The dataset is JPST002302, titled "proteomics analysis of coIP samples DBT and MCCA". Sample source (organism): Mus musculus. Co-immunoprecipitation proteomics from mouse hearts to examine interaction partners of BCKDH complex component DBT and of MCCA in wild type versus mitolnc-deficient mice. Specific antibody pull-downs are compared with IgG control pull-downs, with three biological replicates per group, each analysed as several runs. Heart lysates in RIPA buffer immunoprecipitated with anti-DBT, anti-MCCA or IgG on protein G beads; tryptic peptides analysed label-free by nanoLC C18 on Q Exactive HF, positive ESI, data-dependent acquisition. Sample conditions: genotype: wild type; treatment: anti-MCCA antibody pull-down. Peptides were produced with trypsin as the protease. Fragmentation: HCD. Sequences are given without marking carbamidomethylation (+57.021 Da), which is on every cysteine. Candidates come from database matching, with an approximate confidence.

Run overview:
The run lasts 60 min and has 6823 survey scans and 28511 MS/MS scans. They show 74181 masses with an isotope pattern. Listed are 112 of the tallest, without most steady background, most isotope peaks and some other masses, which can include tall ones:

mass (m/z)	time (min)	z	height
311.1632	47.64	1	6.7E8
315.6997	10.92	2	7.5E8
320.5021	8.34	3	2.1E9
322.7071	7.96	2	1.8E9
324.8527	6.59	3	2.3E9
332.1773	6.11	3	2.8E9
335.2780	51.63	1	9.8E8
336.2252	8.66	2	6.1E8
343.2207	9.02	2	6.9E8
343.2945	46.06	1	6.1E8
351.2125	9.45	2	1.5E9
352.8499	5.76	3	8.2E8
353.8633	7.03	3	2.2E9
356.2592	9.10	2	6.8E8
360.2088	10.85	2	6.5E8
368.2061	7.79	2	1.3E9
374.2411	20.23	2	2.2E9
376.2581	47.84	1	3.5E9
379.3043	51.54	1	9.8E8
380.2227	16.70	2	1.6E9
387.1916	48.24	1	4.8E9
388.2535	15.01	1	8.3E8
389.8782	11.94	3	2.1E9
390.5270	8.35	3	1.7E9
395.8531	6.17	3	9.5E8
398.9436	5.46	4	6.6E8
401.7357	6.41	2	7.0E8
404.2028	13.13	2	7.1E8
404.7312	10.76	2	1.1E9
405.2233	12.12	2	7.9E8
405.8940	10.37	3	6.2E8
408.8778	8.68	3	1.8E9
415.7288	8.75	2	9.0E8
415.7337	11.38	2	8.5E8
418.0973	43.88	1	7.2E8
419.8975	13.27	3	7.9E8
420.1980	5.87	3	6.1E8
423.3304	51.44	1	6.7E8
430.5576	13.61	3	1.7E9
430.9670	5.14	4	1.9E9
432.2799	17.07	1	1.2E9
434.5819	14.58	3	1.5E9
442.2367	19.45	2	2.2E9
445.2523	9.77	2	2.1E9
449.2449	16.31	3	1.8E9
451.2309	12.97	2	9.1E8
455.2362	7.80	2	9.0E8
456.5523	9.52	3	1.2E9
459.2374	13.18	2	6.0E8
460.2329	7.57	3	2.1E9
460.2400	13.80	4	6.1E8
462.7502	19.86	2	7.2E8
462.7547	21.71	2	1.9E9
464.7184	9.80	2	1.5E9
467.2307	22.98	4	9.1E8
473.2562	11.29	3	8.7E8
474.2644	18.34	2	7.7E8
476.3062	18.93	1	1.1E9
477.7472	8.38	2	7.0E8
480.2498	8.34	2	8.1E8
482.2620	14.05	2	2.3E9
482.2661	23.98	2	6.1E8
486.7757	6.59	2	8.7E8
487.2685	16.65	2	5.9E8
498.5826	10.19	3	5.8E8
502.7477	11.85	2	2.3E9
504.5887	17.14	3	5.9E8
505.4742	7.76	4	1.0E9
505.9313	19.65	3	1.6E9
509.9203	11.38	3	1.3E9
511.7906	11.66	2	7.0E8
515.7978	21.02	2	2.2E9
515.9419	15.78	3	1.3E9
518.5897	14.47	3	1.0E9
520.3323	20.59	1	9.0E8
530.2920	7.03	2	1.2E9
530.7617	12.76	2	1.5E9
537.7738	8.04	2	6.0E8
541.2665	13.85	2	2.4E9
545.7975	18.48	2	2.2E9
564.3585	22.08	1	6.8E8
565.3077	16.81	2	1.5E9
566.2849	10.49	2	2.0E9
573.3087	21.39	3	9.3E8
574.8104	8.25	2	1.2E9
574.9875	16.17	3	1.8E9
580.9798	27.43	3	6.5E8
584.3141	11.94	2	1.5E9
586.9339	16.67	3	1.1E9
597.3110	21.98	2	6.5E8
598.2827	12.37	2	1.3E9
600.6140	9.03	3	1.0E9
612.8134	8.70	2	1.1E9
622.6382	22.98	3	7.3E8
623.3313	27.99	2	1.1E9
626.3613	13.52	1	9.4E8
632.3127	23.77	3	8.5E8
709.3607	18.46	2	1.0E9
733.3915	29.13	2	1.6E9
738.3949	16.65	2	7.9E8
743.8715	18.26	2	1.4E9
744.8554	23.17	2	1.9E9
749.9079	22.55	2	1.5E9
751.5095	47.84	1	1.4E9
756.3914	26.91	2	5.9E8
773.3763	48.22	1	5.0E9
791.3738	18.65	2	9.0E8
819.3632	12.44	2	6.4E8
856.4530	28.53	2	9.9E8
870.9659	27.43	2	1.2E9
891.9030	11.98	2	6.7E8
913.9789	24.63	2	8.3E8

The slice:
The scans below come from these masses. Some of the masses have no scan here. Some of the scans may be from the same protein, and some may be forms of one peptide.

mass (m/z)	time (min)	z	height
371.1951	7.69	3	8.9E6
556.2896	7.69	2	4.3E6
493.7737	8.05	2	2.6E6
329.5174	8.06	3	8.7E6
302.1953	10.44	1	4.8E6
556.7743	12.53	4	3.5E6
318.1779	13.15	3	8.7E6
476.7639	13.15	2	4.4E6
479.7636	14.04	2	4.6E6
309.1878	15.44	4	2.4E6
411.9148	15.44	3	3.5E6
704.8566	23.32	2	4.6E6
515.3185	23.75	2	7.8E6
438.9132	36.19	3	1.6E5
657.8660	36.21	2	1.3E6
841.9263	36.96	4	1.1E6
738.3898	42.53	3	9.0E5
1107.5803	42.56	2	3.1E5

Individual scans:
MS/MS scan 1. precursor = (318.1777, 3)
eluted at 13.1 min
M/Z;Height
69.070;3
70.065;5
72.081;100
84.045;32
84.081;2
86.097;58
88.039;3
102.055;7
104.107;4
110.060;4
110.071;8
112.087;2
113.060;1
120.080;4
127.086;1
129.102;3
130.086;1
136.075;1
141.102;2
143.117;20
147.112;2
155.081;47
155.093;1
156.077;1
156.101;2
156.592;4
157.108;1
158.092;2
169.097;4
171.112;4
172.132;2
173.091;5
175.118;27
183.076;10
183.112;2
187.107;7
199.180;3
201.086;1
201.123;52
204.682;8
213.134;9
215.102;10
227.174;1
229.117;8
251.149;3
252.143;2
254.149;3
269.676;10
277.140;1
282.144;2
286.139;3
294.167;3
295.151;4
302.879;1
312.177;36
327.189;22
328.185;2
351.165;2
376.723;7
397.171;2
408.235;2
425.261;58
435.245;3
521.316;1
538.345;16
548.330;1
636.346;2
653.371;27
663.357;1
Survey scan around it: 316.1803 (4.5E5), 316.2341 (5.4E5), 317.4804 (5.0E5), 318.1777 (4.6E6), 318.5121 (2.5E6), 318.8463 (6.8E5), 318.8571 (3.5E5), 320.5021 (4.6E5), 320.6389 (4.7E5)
Peptide: EAVDILHR
Est. probability: 99%
Other contenders: none
From: Coiled-coil domain-containing protein 141 (Ccdc141, E9Q8Q6)
Peaks accounted for: 175.118 y1; 312.177 y2; 156.592 y2 2+; 425.261 y3; 213.134 y3 2+; 538.345 y4; 269.676 y4 2+; 653.371 y5; 327.189 y5 2+; 376.723 y6 2+; 201.086 b2; 157.108 y1-H2O; 158.092 y1-NH3; 294.167 y2-H2O; 295.151 y2-NH3; 408.235 y3-NH3; 521.316 y4-NH3; 636.346 y5-NH3; 183.076 b2-H2O; 282.144 b3-H2O; 397.171 b4-H2O; 102.055 a1; 173.091 a2; 143.117 int. AV-CO; 171.112 int. AV; 187.107 int. VD-CO; 199.180 int. IL-CO; 201.123 int. DI-CO; 215.102 int. VD; 227.174 int. IL; 229.117 int. DI; 251.149 int. LH; 286.139 int. AVD; 328.185 int. VDI; 72.081 V immonium; 84.045 E-H2O immonium; 86.097 L/I immonium; 88.039 D immonium; 110.071 H immonium; 112.087 R-NH3 immonium

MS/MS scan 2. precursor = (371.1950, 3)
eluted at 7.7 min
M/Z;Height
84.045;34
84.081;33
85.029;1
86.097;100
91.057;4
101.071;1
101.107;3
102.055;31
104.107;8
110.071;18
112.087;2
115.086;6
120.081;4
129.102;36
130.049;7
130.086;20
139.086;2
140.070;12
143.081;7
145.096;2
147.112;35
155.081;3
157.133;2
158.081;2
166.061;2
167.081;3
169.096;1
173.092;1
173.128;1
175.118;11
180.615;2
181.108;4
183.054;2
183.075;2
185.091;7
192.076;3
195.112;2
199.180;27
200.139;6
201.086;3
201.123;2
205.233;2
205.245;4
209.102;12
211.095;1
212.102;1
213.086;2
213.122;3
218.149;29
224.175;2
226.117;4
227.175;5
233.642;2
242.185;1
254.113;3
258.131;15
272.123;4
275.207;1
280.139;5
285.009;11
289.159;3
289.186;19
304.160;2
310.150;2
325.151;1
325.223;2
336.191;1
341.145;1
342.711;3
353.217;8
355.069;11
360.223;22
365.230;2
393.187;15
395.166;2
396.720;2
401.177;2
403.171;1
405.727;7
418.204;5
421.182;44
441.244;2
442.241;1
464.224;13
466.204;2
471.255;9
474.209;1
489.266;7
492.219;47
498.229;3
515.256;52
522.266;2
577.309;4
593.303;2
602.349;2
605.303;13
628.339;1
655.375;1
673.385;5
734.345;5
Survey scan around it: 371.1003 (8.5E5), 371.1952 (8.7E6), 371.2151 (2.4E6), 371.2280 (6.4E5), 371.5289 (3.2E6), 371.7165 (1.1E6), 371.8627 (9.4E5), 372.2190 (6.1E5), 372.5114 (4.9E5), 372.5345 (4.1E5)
Peptide: ETAHALEAAAK
Est. probability: 99%
Other contenders: none
From: Coiled-coil domain-containing protein 141 (Ccdc141, E9Q8Q6)
Peaks accounted for: 147.112 y1; 218.149 y2; 289.186 y3; 145.096 y3 2+; 360.223 y4; 180.615 y4 2+; 489.266 y5; 602.349 y6; 673.385 y7; 405.727 y8 2+; 441.244 y9 2+; 129.102 y1-H2O; 130.086 y1-NH3; 200.139 y2-H2O; 201.123 y2-NH3; 471.255 y5-H2O; 655.375 y7-H2O; 396.720 y8-H2O 2+; 213.086 b2-H2O; 421.182 b4-H2O; 211.095 b4-H2O 2+; 492.219 b5-H2O; 605.303 b6-H2O; 734.345 b7-H2O; 102.055 a1; 115.086 int. AA-CO; 143.081 int. AA; 155.081 int. TA-H2O; 173.092 int. TA; 181.108 int. AH-CO; 183.075 int. EA-H2O; 201.086 int. EA; 209.102 int. AH; 254.113 int. EAA-H2O; 272.123 int. EAA; 280.139 int. AHA; 310.150 int. TAH; 84.045 E-H2O immonium; 84.081 K-NH3 immonium; 86.097 L/I immonium; 101.107 K immonium; 110.071 H immonium

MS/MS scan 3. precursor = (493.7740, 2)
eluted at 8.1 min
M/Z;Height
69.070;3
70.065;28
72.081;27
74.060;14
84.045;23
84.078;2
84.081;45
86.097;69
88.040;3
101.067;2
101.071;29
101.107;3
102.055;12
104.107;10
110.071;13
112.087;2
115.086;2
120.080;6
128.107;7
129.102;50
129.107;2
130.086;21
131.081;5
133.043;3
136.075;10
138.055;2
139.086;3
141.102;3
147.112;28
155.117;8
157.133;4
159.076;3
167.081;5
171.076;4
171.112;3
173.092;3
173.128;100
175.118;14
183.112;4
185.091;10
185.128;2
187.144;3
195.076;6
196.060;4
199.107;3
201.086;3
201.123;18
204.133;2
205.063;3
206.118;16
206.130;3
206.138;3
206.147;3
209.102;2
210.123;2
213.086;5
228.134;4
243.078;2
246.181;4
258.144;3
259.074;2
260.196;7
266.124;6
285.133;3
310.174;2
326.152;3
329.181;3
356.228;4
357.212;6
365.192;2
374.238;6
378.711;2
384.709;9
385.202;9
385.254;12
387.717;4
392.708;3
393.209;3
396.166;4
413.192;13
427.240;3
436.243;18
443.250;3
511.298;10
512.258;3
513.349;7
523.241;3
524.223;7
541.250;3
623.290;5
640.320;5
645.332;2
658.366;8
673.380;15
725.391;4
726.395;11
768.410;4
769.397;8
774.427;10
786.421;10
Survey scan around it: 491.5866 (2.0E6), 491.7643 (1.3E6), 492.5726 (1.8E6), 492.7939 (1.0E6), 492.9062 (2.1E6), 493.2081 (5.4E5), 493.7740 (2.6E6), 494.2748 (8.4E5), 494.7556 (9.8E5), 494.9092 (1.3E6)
Peptide: TVQFHQVK
Est. probability: 99%
Other contenders: none
From: Coiled-coil domain-containing protein 141 (Ccdc141, E9Q8Q6)
Peaks accounted for: 147.112 y1; 246.181 y2; 374.238 y3; 511.298 y4; 658.366 y5; 786.421 y6; 443.250 y7 2+; 201.123 b2; 329.181 b3; 129.102 y1-H2O; 130.086 y1-NH3; 356.228 y3-H2O; 357.212 y3-NH3; 769.397 y6-NH3; 385.202 y6-NH3 2+; 183.112 b2-H2O; 74.060 a1; 173.128 a2; 365.192 int. HQV; 413.192 int. QFH; 512.258 int. VQFH; 541.250 int. QFHQ; 72.081 V immonium; 84.045 Q-NH3 immonium; 84.081 K-NH3 immonium; 101.071 Q immonium; 101.107 K immonium; 110.071 H immonium; 120.080 F immonium

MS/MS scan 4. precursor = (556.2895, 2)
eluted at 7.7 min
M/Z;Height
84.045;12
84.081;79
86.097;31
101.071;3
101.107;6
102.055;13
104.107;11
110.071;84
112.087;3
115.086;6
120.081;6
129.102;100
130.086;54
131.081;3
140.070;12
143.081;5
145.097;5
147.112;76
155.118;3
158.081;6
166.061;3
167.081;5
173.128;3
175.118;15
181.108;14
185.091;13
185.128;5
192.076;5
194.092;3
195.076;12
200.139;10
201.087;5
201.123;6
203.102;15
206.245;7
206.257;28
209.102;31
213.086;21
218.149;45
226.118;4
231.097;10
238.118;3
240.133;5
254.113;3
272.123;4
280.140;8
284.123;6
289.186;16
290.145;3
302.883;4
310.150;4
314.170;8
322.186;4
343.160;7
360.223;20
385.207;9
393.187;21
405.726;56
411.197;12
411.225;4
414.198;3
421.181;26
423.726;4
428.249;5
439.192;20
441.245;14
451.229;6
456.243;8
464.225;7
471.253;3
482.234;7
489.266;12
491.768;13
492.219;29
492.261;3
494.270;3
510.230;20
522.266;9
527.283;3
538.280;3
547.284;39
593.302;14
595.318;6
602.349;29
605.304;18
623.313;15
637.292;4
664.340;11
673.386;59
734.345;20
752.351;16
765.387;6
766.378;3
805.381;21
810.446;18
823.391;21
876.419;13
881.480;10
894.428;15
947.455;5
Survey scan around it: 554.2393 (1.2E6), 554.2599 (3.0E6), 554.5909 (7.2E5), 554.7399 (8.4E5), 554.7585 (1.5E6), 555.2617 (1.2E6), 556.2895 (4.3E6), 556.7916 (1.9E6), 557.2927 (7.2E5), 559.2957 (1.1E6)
The same neutral mass as scan 2, in a different charge state and at about the same time. Recurring here: scan 2's y2, y3, y4, y5, y6, y7, y8 2+ and y9 2+.
Peptide: ETAHALEAAAK
Est. probability: 99%
Other contenders: none
From: Coiled-coil domain-containing protein 141 (Ccdc141, E9Q8Q6)
Peaks accounted for: 147.112 y1; 218.149 y2; 289.186 y3; 360.223 y4; 489.266 y5; 602.349 y6; 673.386 y7; 810.446 y8; 405.726 y8 2+; 881.480 y9; 441.245 y9 2+; 491.768 y10 2+; 231.097 b2; 439.192 b4; 510.230 b5; 623.313 b6; 752.351 b7; 823.391 b8; 894.428 b9; 129.102 y1-H2O; 130.086 y1-NH3; 200.139 y2-H2O; 201.123 y2-NH3; 471.253 y5-H2O; 213.086 b2-H2O; 284.123 b3-H2O; 421.181 b4-H2O; 492.219 b5-H2O; 605.304 b6-H2O; 734.345 b7-H2O; 805.381 b8-H2O; 876.419 b9-H2O; 947.455 b10-H2O; 102.055 a1; 203.102 a2; 411.197 a4; 482.234 a5; 595.318 a6; 547.284 p-H2O 2+; 115.086 int. AA-CO; 143.081 int. AA; 181.108 int. AH-CO; 185.128 int. AL; 201.087 int. EA; 209.102 int. AH; 254.113 int. EAA-H2O; 272.123 int. EAA; 280.140 int. AHA; 310.150 int. TAH; 314.170 int. ALE; 322.186 int. HAL; 343.160 int. EAAA; 385.207 int. ALEA; 451.229 int. HALE; 84.045 E-H2O immonium; 84.081 K-NH3 immonium; 86.097 L/I immonium; 101.107 K immonium; 110.071 H immonium

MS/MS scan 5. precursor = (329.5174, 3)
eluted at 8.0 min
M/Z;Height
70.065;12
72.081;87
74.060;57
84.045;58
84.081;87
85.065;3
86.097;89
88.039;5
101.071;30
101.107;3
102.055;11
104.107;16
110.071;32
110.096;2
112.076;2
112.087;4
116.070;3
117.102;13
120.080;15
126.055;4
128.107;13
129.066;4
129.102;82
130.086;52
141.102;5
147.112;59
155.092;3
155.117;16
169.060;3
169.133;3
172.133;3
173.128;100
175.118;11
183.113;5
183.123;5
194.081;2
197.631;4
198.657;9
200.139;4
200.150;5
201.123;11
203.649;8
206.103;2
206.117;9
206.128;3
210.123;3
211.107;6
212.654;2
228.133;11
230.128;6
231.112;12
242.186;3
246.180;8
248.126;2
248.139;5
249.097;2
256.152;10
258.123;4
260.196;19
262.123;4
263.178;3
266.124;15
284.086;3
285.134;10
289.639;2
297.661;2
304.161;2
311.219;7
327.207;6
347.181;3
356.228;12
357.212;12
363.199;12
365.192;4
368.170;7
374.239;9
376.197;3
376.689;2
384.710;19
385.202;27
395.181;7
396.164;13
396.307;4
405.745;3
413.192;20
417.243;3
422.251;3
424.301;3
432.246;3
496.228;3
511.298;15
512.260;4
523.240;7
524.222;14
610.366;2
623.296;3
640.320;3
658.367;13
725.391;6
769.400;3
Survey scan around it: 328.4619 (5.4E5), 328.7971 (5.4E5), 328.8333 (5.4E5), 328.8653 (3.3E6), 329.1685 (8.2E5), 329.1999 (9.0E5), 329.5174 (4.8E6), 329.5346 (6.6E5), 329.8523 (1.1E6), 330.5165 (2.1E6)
The same neutral mass as scan 3, at another charge and at about the same time. The peaks in common include that scan's b2, y1, y2, y3, y4 and y5.
Peptide: TVQFHQVK
Est. probability: 99%
Other contenders: none
From: Coiled-coil domain-containing protein 141 (Ccdc141, E9Q8Q6)
Peaks accounted for: 147.112 y1; 74.060 y1 2+; 246.180 y2; 374.239 y3; 511.298 y4; 256.152 y4 2+; 658.367 y5; 201.123 b2; 129.102 y1-H2O; 130.086 y1-NH3; 356.228 y3-H2O; 357.212 y3-NH3; 769.400 y6-NH3; 385.202 y6-NH3 2+; 183.113 b2-H2O; 173.128 a2; 365.192 int. HQV; 413.192 int. QFH; 512.260 int. VQFH; 72.081 V immonium; 84.045 Q-NH3 immonium; 84.081 K-NH3 immonium; 101.071 Q immonium; 101.107 K immonium; 110.071 H immonium; 120.080 F immonium

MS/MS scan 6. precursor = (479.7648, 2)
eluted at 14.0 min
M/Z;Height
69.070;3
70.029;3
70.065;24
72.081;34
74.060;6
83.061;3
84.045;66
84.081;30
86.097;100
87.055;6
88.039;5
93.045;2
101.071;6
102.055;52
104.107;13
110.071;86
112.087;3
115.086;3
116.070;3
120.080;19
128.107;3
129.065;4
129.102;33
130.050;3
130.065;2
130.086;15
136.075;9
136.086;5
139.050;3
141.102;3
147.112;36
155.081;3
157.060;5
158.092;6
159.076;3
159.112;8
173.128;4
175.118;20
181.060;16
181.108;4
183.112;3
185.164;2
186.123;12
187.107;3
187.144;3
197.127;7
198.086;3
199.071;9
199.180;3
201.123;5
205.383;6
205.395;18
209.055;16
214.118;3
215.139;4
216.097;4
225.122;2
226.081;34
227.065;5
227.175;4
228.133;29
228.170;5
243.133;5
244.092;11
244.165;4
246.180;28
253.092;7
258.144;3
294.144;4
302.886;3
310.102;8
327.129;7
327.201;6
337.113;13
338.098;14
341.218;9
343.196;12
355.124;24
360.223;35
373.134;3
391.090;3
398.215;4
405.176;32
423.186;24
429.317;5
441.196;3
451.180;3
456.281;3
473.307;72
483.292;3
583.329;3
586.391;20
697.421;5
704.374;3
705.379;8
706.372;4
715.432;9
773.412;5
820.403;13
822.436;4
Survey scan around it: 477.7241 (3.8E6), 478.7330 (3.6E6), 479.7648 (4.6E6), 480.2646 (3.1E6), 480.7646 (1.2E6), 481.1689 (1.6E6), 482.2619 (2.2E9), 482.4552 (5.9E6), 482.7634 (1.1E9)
Peptide: ENEILNVK
Est. probability: 99%
Other contenders: none
From: Coiled-coil domain-containing protein 141 (Ccdc141, E9Q8Q6)
Peaks accounted for: 147.112 y1; 246.180 y2; 360.223 y3; 473.307 y4; 586.391 y5; 715.432 y6; 244.092 b2; 373.134 b3; 129.102 y1-H2O; 130.086 y1-NH3; 228.170 y2-H2O; 343.196 y3-NH3; 456.281 y4-NH3; 697.421 y6-H2O; 226.081 b2-H2O; 227.065 b2-NH3; 355.124 b3-H2O; 102.055 a1; 216.097 a2; 186.123 int. NV-CO; 199.180 int. IL-CO; 214.118 int. NV; 215.139 int. EI-CO; 225.122 int. EI-H2O; 227.175 int. IL; 228.133 int. LN; 243.133 int. EI; 327.201 int. LNV; 341.218 int. ILN; 72.081 V immonium; 84.045 E-H2O immonium; 84.081 K-NH3 immonium; 86.097 L/I immonium; 87.055 N immonium

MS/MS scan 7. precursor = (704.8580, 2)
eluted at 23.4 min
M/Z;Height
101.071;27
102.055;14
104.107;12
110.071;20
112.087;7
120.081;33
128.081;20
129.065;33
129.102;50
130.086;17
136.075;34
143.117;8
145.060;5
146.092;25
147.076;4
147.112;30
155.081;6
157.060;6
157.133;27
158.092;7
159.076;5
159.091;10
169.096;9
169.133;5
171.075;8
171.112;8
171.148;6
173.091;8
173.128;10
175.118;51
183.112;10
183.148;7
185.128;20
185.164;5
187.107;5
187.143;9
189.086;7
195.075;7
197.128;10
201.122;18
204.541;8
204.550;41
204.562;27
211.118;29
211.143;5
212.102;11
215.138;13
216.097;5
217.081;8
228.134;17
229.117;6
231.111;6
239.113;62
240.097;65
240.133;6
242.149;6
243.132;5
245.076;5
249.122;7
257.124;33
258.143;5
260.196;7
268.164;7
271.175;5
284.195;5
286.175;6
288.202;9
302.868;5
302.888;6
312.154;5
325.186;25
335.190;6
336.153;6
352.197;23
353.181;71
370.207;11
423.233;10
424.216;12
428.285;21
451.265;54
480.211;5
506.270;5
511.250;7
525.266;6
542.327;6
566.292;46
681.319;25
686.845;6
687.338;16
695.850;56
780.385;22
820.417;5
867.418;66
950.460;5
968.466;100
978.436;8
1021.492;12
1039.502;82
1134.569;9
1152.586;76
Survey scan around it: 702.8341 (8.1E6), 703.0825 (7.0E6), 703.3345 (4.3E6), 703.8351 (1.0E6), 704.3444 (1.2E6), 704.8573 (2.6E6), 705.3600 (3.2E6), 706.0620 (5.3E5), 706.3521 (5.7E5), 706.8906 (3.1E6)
Peptide: QQLATSVDDYLR
Est. probability: 99%
Other contenders: none
From: Coiled-coil domain-containing protein 141 (Ccdc141, E9Q8Q6)
Peaks accounted for: 175.118 y1; 288.202 y2; 451.265 y3; 566.292 y4; 681.319 y5; 780.385 y6; 867.418 y7; 968.466 y8; 1039.502 y9; 1152.586 y10; 257.124 b2; 370.207 b3; 158.092 y1-NH3; 271.175 y2-NH3; 950.460 y8-H2O; 1021.492 y9-H2O; 511.250 y9-H2O 2+; 1134.569 y10-H2O; 239.113 b2-H2O; 240.097 b2-NH3; 352.197 b3-H2O; 353.181 b3-NH3; 423.233 b4-H2O; 424.216 b4-NH3; 525.266 b5-NH3; 101.071 a1; 695.850 p-H2O 2+; 155.081 int. AT-H2O; 157.133 int. LA-CO; 169.096 int. SV-H2O; 171.075 int. TS-H2O; 173.091 int. AT; 185.128 int. LA; 187.107 int. SV; 189.086 int. TS; 242.149 int. QL; 268.164 int. LAT-H2O; 286.175 int. LAT; 112.087 R-NH3 immonium; 136.075 Y immonium

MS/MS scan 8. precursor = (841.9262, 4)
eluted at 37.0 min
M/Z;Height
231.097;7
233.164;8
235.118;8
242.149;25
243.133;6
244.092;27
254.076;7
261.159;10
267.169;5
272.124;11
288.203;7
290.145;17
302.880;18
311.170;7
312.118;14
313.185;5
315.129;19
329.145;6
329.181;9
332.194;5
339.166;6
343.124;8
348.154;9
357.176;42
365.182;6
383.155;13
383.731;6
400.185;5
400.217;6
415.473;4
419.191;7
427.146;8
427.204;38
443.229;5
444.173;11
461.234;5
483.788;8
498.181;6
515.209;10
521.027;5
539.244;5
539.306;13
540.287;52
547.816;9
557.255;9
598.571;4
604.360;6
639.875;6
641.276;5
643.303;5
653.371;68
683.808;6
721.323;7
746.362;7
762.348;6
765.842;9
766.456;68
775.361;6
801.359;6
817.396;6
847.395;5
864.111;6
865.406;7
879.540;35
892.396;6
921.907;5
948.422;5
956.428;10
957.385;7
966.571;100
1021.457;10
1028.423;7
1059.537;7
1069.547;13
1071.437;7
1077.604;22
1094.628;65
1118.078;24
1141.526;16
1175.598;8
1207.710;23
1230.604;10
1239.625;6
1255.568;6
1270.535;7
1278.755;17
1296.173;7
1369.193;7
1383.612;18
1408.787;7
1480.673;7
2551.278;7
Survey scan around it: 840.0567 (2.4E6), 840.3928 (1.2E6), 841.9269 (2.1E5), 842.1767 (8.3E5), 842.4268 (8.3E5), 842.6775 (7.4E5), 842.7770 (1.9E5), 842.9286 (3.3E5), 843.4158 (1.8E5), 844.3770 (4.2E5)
Peptide: IDQAEAFLQNPHEFESTEALQSLLLLHDR
Est. probability: 99%
Other contenders: none
From: Coiled-coil domain-containing protein 141 (Ccdc141, E9Q8Q6)
Peaks accounted for: 290.145 y2; 427.204 y3; 540.287 y4; 653.371 y5; 766.456 y6; 383.731 y6 2+; 879.540 y7; 966.571 y8; 483.788 y8 2+; 1094.628 y9; 547.816 y9 2+; 1207.710 y10; 604.360 y10 2+; 1278.755 y11; 639.875 y11 2+; 1069.547 y18 2+; 1118.078 y19 2+; 864.111 y22 3+; 1369.193 y23 2+; 357.176 b3; 557.255 b5; 775.361 b7; 1077.604 y9-NH3; 539.306 y9-NH3 2+; 1230.604 y21-NH3 2+; 339.166 b3-H2O; 539.244 b5-H2O; 329.181 a3; 231.097 int. TE; 233.164 int. FL-CO; 235.118 int. PH; 242.149 int. LQ; 244.092 int. DQ; 261.159 int. FL; 272.124 int. AEA; 313.185 int. ALQ; 315.129 int. DQA; 329.145 int. QAE; 332.194 int. AFL; 348.154 int. EAF; 400.185 int. QAEA; 400.217 int. ALQS; 419.191 int. AEAF; 444.173 int. DQAE

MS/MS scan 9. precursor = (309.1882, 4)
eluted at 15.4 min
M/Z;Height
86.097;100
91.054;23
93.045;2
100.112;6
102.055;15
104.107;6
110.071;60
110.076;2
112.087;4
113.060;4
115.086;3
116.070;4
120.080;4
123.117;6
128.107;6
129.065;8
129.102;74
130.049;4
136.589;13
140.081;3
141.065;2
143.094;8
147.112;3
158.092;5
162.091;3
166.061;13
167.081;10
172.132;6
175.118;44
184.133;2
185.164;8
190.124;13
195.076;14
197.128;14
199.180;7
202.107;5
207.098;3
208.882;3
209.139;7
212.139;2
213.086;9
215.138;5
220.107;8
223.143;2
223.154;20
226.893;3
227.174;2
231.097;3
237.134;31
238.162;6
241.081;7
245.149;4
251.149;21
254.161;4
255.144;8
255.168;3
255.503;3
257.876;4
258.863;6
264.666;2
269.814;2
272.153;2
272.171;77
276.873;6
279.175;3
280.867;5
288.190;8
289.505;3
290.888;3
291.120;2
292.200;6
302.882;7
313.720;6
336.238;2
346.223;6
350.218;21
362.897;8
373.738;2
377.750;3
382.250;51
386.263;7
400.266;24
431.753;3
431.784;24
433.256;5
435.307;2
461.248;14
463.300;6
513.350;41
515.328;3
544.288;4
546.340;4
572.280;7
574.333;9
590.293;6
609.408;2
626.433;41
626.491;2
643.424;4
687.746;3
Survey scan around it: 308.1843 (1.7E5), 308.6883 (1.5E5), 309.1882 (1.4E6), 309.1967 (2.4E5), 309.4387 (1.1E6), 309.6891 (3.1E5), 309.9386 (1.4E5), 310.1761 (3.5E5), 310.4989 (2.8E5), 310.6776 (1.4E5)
Peptide: EELVHLIKPR
Est. probability: 99%
Other contenders: none
From: Coiled-coil domain-containing protein 141 (Ccdc141, E9Q8Q6)
Peaks accounted for: 175.118 y1; 272.171 y2; 136.589 y2 2+; 400.266 y3; 513.350 y4; 626.433 y5; 313.720 y5 2+; 382.250 y6 2+; 255.168 y6 3+; 431.784 y7 2+; 288.190 y7 3+; 158.092 y1-NH3; 254.161 y2-H2O; 255.144 y2-NH3; 609.408 y5-NH3; 373.738 y6-NH3 2+; 241.081 b2-H2O; 590.293 b5-H2O; 102.055 a1; 231.097 a2; 199.180 int. LI-CO; 209.139 int. VH-CO; 223.154 int. HL-CO; 227.174 int. LI; 237.134 int. VH; 251.149 int. HL; 350.218 int. LVH; 463.300 int. LVHL; 86.097 L/I immonium; 110.071 H immonium; 112.087 R-NH3 immonium

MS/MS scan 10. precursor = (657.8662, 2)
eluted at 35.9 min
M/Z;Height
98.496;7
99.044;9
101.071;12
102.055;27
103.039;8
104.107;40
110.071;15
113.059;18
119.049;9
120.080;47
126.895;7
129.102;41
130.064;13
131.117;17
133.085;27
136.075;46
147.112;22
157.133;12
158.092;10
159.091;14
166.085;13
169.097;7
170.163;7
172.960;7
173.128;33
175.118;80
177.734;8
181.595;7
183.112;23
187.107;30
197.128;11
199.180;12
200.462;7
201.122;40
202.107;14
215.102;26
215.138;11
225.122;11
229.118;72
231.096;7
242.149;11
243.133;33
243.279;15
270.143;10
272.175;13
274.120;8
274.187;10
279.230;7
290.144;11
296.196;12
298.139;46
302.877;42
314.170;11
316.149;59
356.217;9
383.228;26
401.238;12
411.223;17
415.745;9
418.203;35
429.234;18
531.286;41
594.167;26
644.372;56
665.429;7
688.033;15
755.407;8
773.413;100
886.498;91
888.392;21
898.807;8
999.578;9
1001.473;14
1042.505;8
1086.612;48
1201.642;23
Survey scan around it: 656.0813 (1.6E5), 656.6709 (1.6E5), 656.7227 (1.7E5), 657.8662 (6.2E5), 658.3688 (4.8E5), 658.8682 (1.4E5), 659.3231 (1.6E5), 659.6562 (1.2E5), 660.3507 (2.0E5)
Peptide: IDSLLELLQDR
Est. probability: 99%
Other contenders: none
From: Coiled-coil domain-containing protein 141 (Ccdc141, E9Q8Q6)
Peaks accounted for: 175.118 y1; 290.144 y2; 418.203 y3; 531.286 y4; 644.372 y5; 773.413 y6; 886.498 y7; 999.578 y8; 1086.612 y9; 1201.642 y10; 229.118 b2; 316.149 b3; 429.234 b4; 158.092 y1-NH3; 755.407 y6-H2O; 298.139 b3-H2O; 411.223 b4-H2O; 201.122 a2; 401.238 a4; 215.138 int. LE-CO; 225.122 int. LE-H2O; 242.149 int. LQ; 243.133 int. LE; 356.217 int. LLE; 101.071 Q immonium; 102.055 E immonium

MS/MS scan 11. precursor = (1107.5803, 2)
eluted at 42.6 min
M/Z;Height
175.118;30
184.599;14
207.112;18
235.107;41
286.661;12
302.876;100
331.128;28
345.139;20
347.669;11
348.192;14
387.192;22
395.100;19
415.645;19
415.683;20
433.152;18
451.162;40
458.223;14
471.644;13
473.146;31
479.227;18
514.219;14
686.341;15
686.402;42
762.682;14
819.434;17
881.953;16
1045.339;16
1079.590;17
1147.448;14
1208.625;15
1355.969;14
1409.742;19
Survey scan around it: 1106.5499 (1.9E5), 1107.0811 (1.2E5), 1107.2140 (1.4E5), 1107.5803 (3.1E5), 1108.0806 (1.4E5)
Peptide: SFLTQDLSLEFLNLINM[+15.9949]AK via the M+1 peak
Est. probability: 90%
Other contenders: none
From: Coiled-coil domain-containing protein 141 (Ccdc141, E9Q8Q6)
Peaks accounted for: 479.227 y4; 819.434 y7; 1079.590 y9; 1208.625 y10; 235.107 b2; 348.192 b3; 207.112 a2

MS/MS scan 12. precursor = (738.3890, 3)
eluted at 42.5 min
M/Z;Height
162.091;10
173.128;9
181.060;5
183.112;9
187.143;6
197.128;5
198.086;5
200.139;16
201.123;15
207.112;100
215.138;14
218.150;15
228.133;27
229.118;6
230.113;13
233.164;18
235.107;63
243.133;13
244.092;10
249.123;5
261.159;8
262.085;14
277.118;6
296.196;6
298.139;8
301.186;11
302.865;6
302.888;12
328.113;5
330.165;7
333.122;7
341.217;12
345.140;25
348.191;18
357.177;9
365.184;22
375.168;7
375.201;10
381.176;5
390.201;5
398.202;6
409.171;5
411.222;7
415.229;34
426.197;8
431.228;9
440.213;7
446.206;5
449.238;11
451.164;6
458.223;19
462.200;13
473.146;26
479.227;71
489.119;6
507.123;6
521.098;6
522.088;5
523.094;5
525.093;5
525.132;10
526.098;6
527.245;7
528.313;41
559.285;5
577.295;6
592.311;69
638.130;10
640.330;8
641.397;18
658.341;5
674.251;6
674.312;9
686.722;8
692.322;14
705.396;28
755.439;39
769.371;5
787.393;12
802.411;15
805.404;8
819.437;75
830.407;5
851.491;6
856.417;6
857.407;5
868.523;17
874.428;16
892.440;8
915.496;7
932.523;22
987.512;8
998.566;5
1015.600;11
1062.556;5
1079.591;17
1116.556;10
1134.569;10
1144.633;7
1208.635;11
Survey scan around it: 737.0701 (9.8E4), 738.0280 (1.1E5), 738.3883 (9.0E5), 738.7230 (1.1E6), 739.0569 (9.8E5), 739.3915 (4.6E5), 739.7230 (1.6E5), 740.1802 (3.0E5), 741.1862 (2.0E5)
Peptide: SFLTQDLSLEFLNLINM[+15.9949]AK
Est. probability: 99%
Other contenders: none
From: Coiled-coil domain-containing protein 141 (Ccdc141, E9Q8Q6)
Peaks accounted for: 218.150 y2; 365.184 y3; 479.227 y4; 592.311 y5; 705.396 y6; 819.437 y7; 932.523 y8; 1079.591 y9; 1208.635 y10; 235.107 b2; 348.191 b3; 449.238 b4; 577.295 b5; 692.322 b6; 805.404 b7; 892.440 b8; 1134.569 b10; 200.139 y2-H2O; 201.123 y2-NH3; 301.186 y3-CH4SO; 415.229 y4-CH4SO; 462.200 y4-NH3; 528.313 y5-CH4SO; 641.397 y6-CH4SO; 755.439 y7-CH4SO; 802.411 y7-NH3; 868.523 y8-CH4SO; 915.496 y8-NH3; 1062.556 y9-NH3; 1144.633 y10-CH4SO; 431.228 b4-H2O; 559.285 b5-H2O; 674.312 b6-H2O; 787.393 b7-H2O; 874.428 b8-H2O; 987.512 b9-H2O; 1116.556 b10-H2O; 207.112 a2; 187.143 int. LT-CO; 197.128 int. LT-H2O; 215.138 int. LT; 228.133 int. LN; 229.118 int. DL; 230.113 int. TQ; 233.164 int. FL-CO; 243.133 int. LE; 244.092 int. QD; 249.123 int. EF-CO; 261.159 int. FL; 262.085 int. NM[+15.9949]; 277.118 int. EF; 330.165 int. SLE; 333.122 int. NM[+15.9949]A; 341.217 int. LNL; 345.140 int. TQD; 357.177 int. QDL; 375.168 int. INM[+15.9949]; 375.201 int. FLN; 390.201 int. LEF; 446.206 int. INM[+15.9949]A; 458.223 int. LTQD

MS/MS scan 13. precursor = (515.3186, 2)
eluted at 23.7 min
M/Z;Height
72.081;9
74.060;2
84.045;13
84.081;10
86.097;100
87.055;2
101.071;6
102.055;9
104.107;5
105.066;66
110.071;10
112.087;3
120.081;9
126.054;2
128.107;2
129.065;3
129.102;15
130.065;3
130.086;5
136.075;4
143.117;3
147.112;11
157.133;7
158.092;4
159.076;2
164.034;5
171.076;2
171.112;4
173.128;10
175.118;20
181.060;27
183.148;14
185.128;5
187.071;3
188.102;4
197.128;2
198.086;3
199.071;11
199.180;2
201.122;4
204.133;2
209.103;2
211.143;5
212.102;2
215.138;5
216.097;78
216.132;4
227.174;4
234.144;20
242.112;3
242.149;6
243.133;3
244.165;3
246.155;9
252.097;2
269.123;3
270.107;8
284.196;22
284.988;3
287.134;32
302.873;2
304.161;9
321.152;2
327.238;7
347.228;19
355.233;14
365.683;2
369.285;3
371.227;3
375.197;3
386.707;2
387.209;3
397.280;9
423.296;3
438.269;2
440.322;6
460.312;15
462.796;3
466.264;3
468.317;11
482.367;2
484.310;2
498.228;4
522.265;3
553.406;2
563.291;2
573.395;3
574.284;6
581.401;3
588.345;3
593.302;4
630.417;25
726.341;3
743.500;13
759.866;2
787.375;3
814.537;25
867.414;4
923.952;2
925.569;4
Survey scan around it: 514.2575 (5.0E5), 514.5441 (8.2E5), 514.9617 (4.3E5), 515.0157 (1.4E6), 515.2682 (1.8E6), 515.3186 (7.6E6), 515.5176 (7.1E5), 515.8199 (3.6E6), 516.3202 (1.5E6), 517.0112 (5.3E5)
Peptide: SQALGILLSK
Est. probability: 99%
Other contenders: none
From: Coiled-coil domain-containing protein 141 (Ccdc141, E9Q8Q6)
Peaks accounted for: 147.112 y1; 234.144 y2; 347.228 y3; 460.312 y4; 573.395 y5; 630.417 y6; 743.500 y7; 814.537 y8; 216.097 b2; 287.134 b3; 129.102 y1-H2O; 130.086 y1-NH3; 216.132 y2-H2O; 925.569 y9-NH3; 462.796 y9-H2O 2+; 198.086 b2-H2O; 199.071 b2-NH3; 269.123 b3-H2O; 270.107 b3-NH3; 188.102 a2; 143.117 int. LG-CO; 157.133 int. AL-CO; 171.112 int. LG; 173.128 int. LS-CO; 185.128 int. AL; 199.180 int. IL-CO; 201.122 int. LS; 227.174 int. IL; 242.149 int. ALG; 284.196 int. LGI; 355.233 int. ALGI; 397.280 int. LGIL; 84.045 Q-NH3 immonium; 84.081 K-NH3 immonium; 86.097 L/I immonium; 101.071 Q immonium

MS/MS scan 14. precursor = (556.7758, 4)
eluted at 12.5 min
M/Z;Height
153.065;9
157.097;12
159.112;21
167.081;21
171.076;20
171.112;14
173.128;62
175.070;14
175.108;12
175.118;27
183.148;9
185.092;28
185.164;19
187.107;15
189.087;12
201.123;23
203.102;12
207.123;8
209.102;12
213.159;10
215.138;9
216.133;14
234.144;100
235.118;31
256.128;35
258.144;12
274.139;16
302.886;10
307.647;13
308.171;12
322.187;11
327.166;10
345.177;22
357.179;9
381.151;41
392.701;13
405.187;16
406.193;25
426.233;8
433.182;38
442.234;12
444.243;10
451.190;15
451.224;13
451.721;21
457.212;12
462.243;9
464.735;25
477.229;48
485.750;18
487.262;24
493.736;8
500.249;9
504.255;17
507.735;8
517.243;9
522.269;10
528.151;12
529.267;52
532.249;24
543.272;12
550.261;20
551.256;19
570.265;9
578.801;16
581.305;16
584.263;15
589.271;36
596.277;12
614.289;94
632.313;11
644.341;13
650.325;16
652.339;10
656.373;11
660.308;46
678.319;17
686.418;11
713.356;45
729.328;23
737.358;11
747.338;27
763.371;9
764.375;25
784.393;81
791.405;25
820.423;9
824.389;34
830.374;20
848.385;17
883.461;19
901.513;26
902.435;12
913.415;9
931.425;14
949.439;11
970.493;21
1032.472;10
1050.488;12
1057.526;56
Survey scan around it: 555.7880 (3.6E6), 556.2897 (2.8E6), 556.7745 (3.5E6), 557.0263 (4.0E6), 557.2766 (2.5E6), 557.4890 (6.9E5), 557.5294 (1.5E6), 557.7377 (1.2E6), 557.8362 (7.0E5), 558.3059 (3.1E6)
Peptide: ESPHVGASTTTVSSVAVHAGDSK
Est. probability: 99%
Other contenders: none
From: Coiled-coil domain-containing protein 141 (Ccdc141, E9Q8Q6)
Peaks accounted for: 234.144 y2; 406.193 y4; 477.229 y5; 614.289 y6; 307.647 y6 2+; 713.356 y7; 357.179 y7 2+; 784.393 y8; 392.701 y8 2+; 883.461 y9; 442.234 y9 2+; 970.493 y10; 485.750 y10 2+; 1057.526 y11; 529.267 y11 2+; 578.801 y12 2+; 451.190 b4; 550.261 b5; 678.319 b7; 216.133 y2-H2O; 596.277 y6-H2O; 433.182 b4-H2O; 532.249 b5-H2O; 589.271 b6-H2O; 660.308 b7-H2O; 747.338 b8-H2O; 848.385 b9-H2O; 949.439 b10-H2O; 1050.488 b11-H2O; 189.087 a2; 522.269 a5; 650.325 a7; 157.097 int. VG; 159.112 int. VS-CO; 167.081 int. SP-H2O; 171.112 int. VA; 173.128 int. TV-CO; 175.070 int. SS; 175.108 int. TT-CO; 185.092 int. SP; 187.107 int. VS; 201.123 int. TV; 203.102 int. TT; 207.123 int. PH-CO; 209.102 int. HA; 235.118 int. PH; 256.128 int. VSS-H2O; 258.144 int. SVA; 274.139 int. VSS; 308.171 int. AVH; 345.177 int. SSVA; 381.151 int. HAGD; 462.243 int. PHVGA

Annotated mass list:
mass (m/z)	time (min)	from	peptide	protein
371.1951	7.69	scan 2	ETAHALEAAAK	Ccdc141
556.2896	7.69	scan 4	ETAHALEAAAK	Ccdc141
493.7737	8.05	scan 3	TVQFHQVK	Ccdc141
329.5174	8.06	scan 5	TVQFHQVK	Ccdc141
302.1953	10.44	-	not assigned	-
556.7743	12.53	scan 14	ESPHVGASTTTVSSVAVHAGDSK	Ccdc141
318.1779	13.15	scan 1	EAVDILHR	Ccdc141
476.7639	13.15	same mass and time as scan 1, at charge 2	EAVDILHR	Ccdc141
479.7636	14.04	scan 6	ENEILNVK	Ccdc141
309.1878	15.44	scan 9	EELVHLIKPR	Ccdc141
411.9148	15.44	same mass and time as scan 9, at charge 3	EELVHLIKPR	Ccdc141
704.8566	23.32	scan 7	QQLATSVDDYLR	Ccdc141
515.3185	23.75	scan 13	SQALGILLSK	Ccdc141
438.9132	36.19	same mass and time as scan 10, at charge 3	IDSLLELLQDR	Ccdc141
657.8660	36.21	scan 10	IDSLLELLQDR	Ccdc141
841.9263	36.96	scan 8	IDQAEAFLQNPHEFESTEALQSLLLLHDR	Ccdc141
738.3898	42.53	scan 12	SFLTQDLSLEFLNLINM[+15.9949]AK	Ccdc141
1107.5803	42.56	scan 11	SFLTQDLSLEFLNLINM[+15.9949]AK via the M+1 peak	Ccdc141

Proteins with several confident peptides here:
- Scans 1, 2, 3, 4, 5, 6, 7, 8, 9, 10, 11, 12, 13 and 14: 11 peptides of Coiled-coil domain-containing protein 141 (Ccdc141, E9Q8Q6). These scans cover residues 5-27, 144-172, 220-230, 310-319, 457-468, 510-520, 617-643, 789-806 and 1046-1053 of its 1531 residues.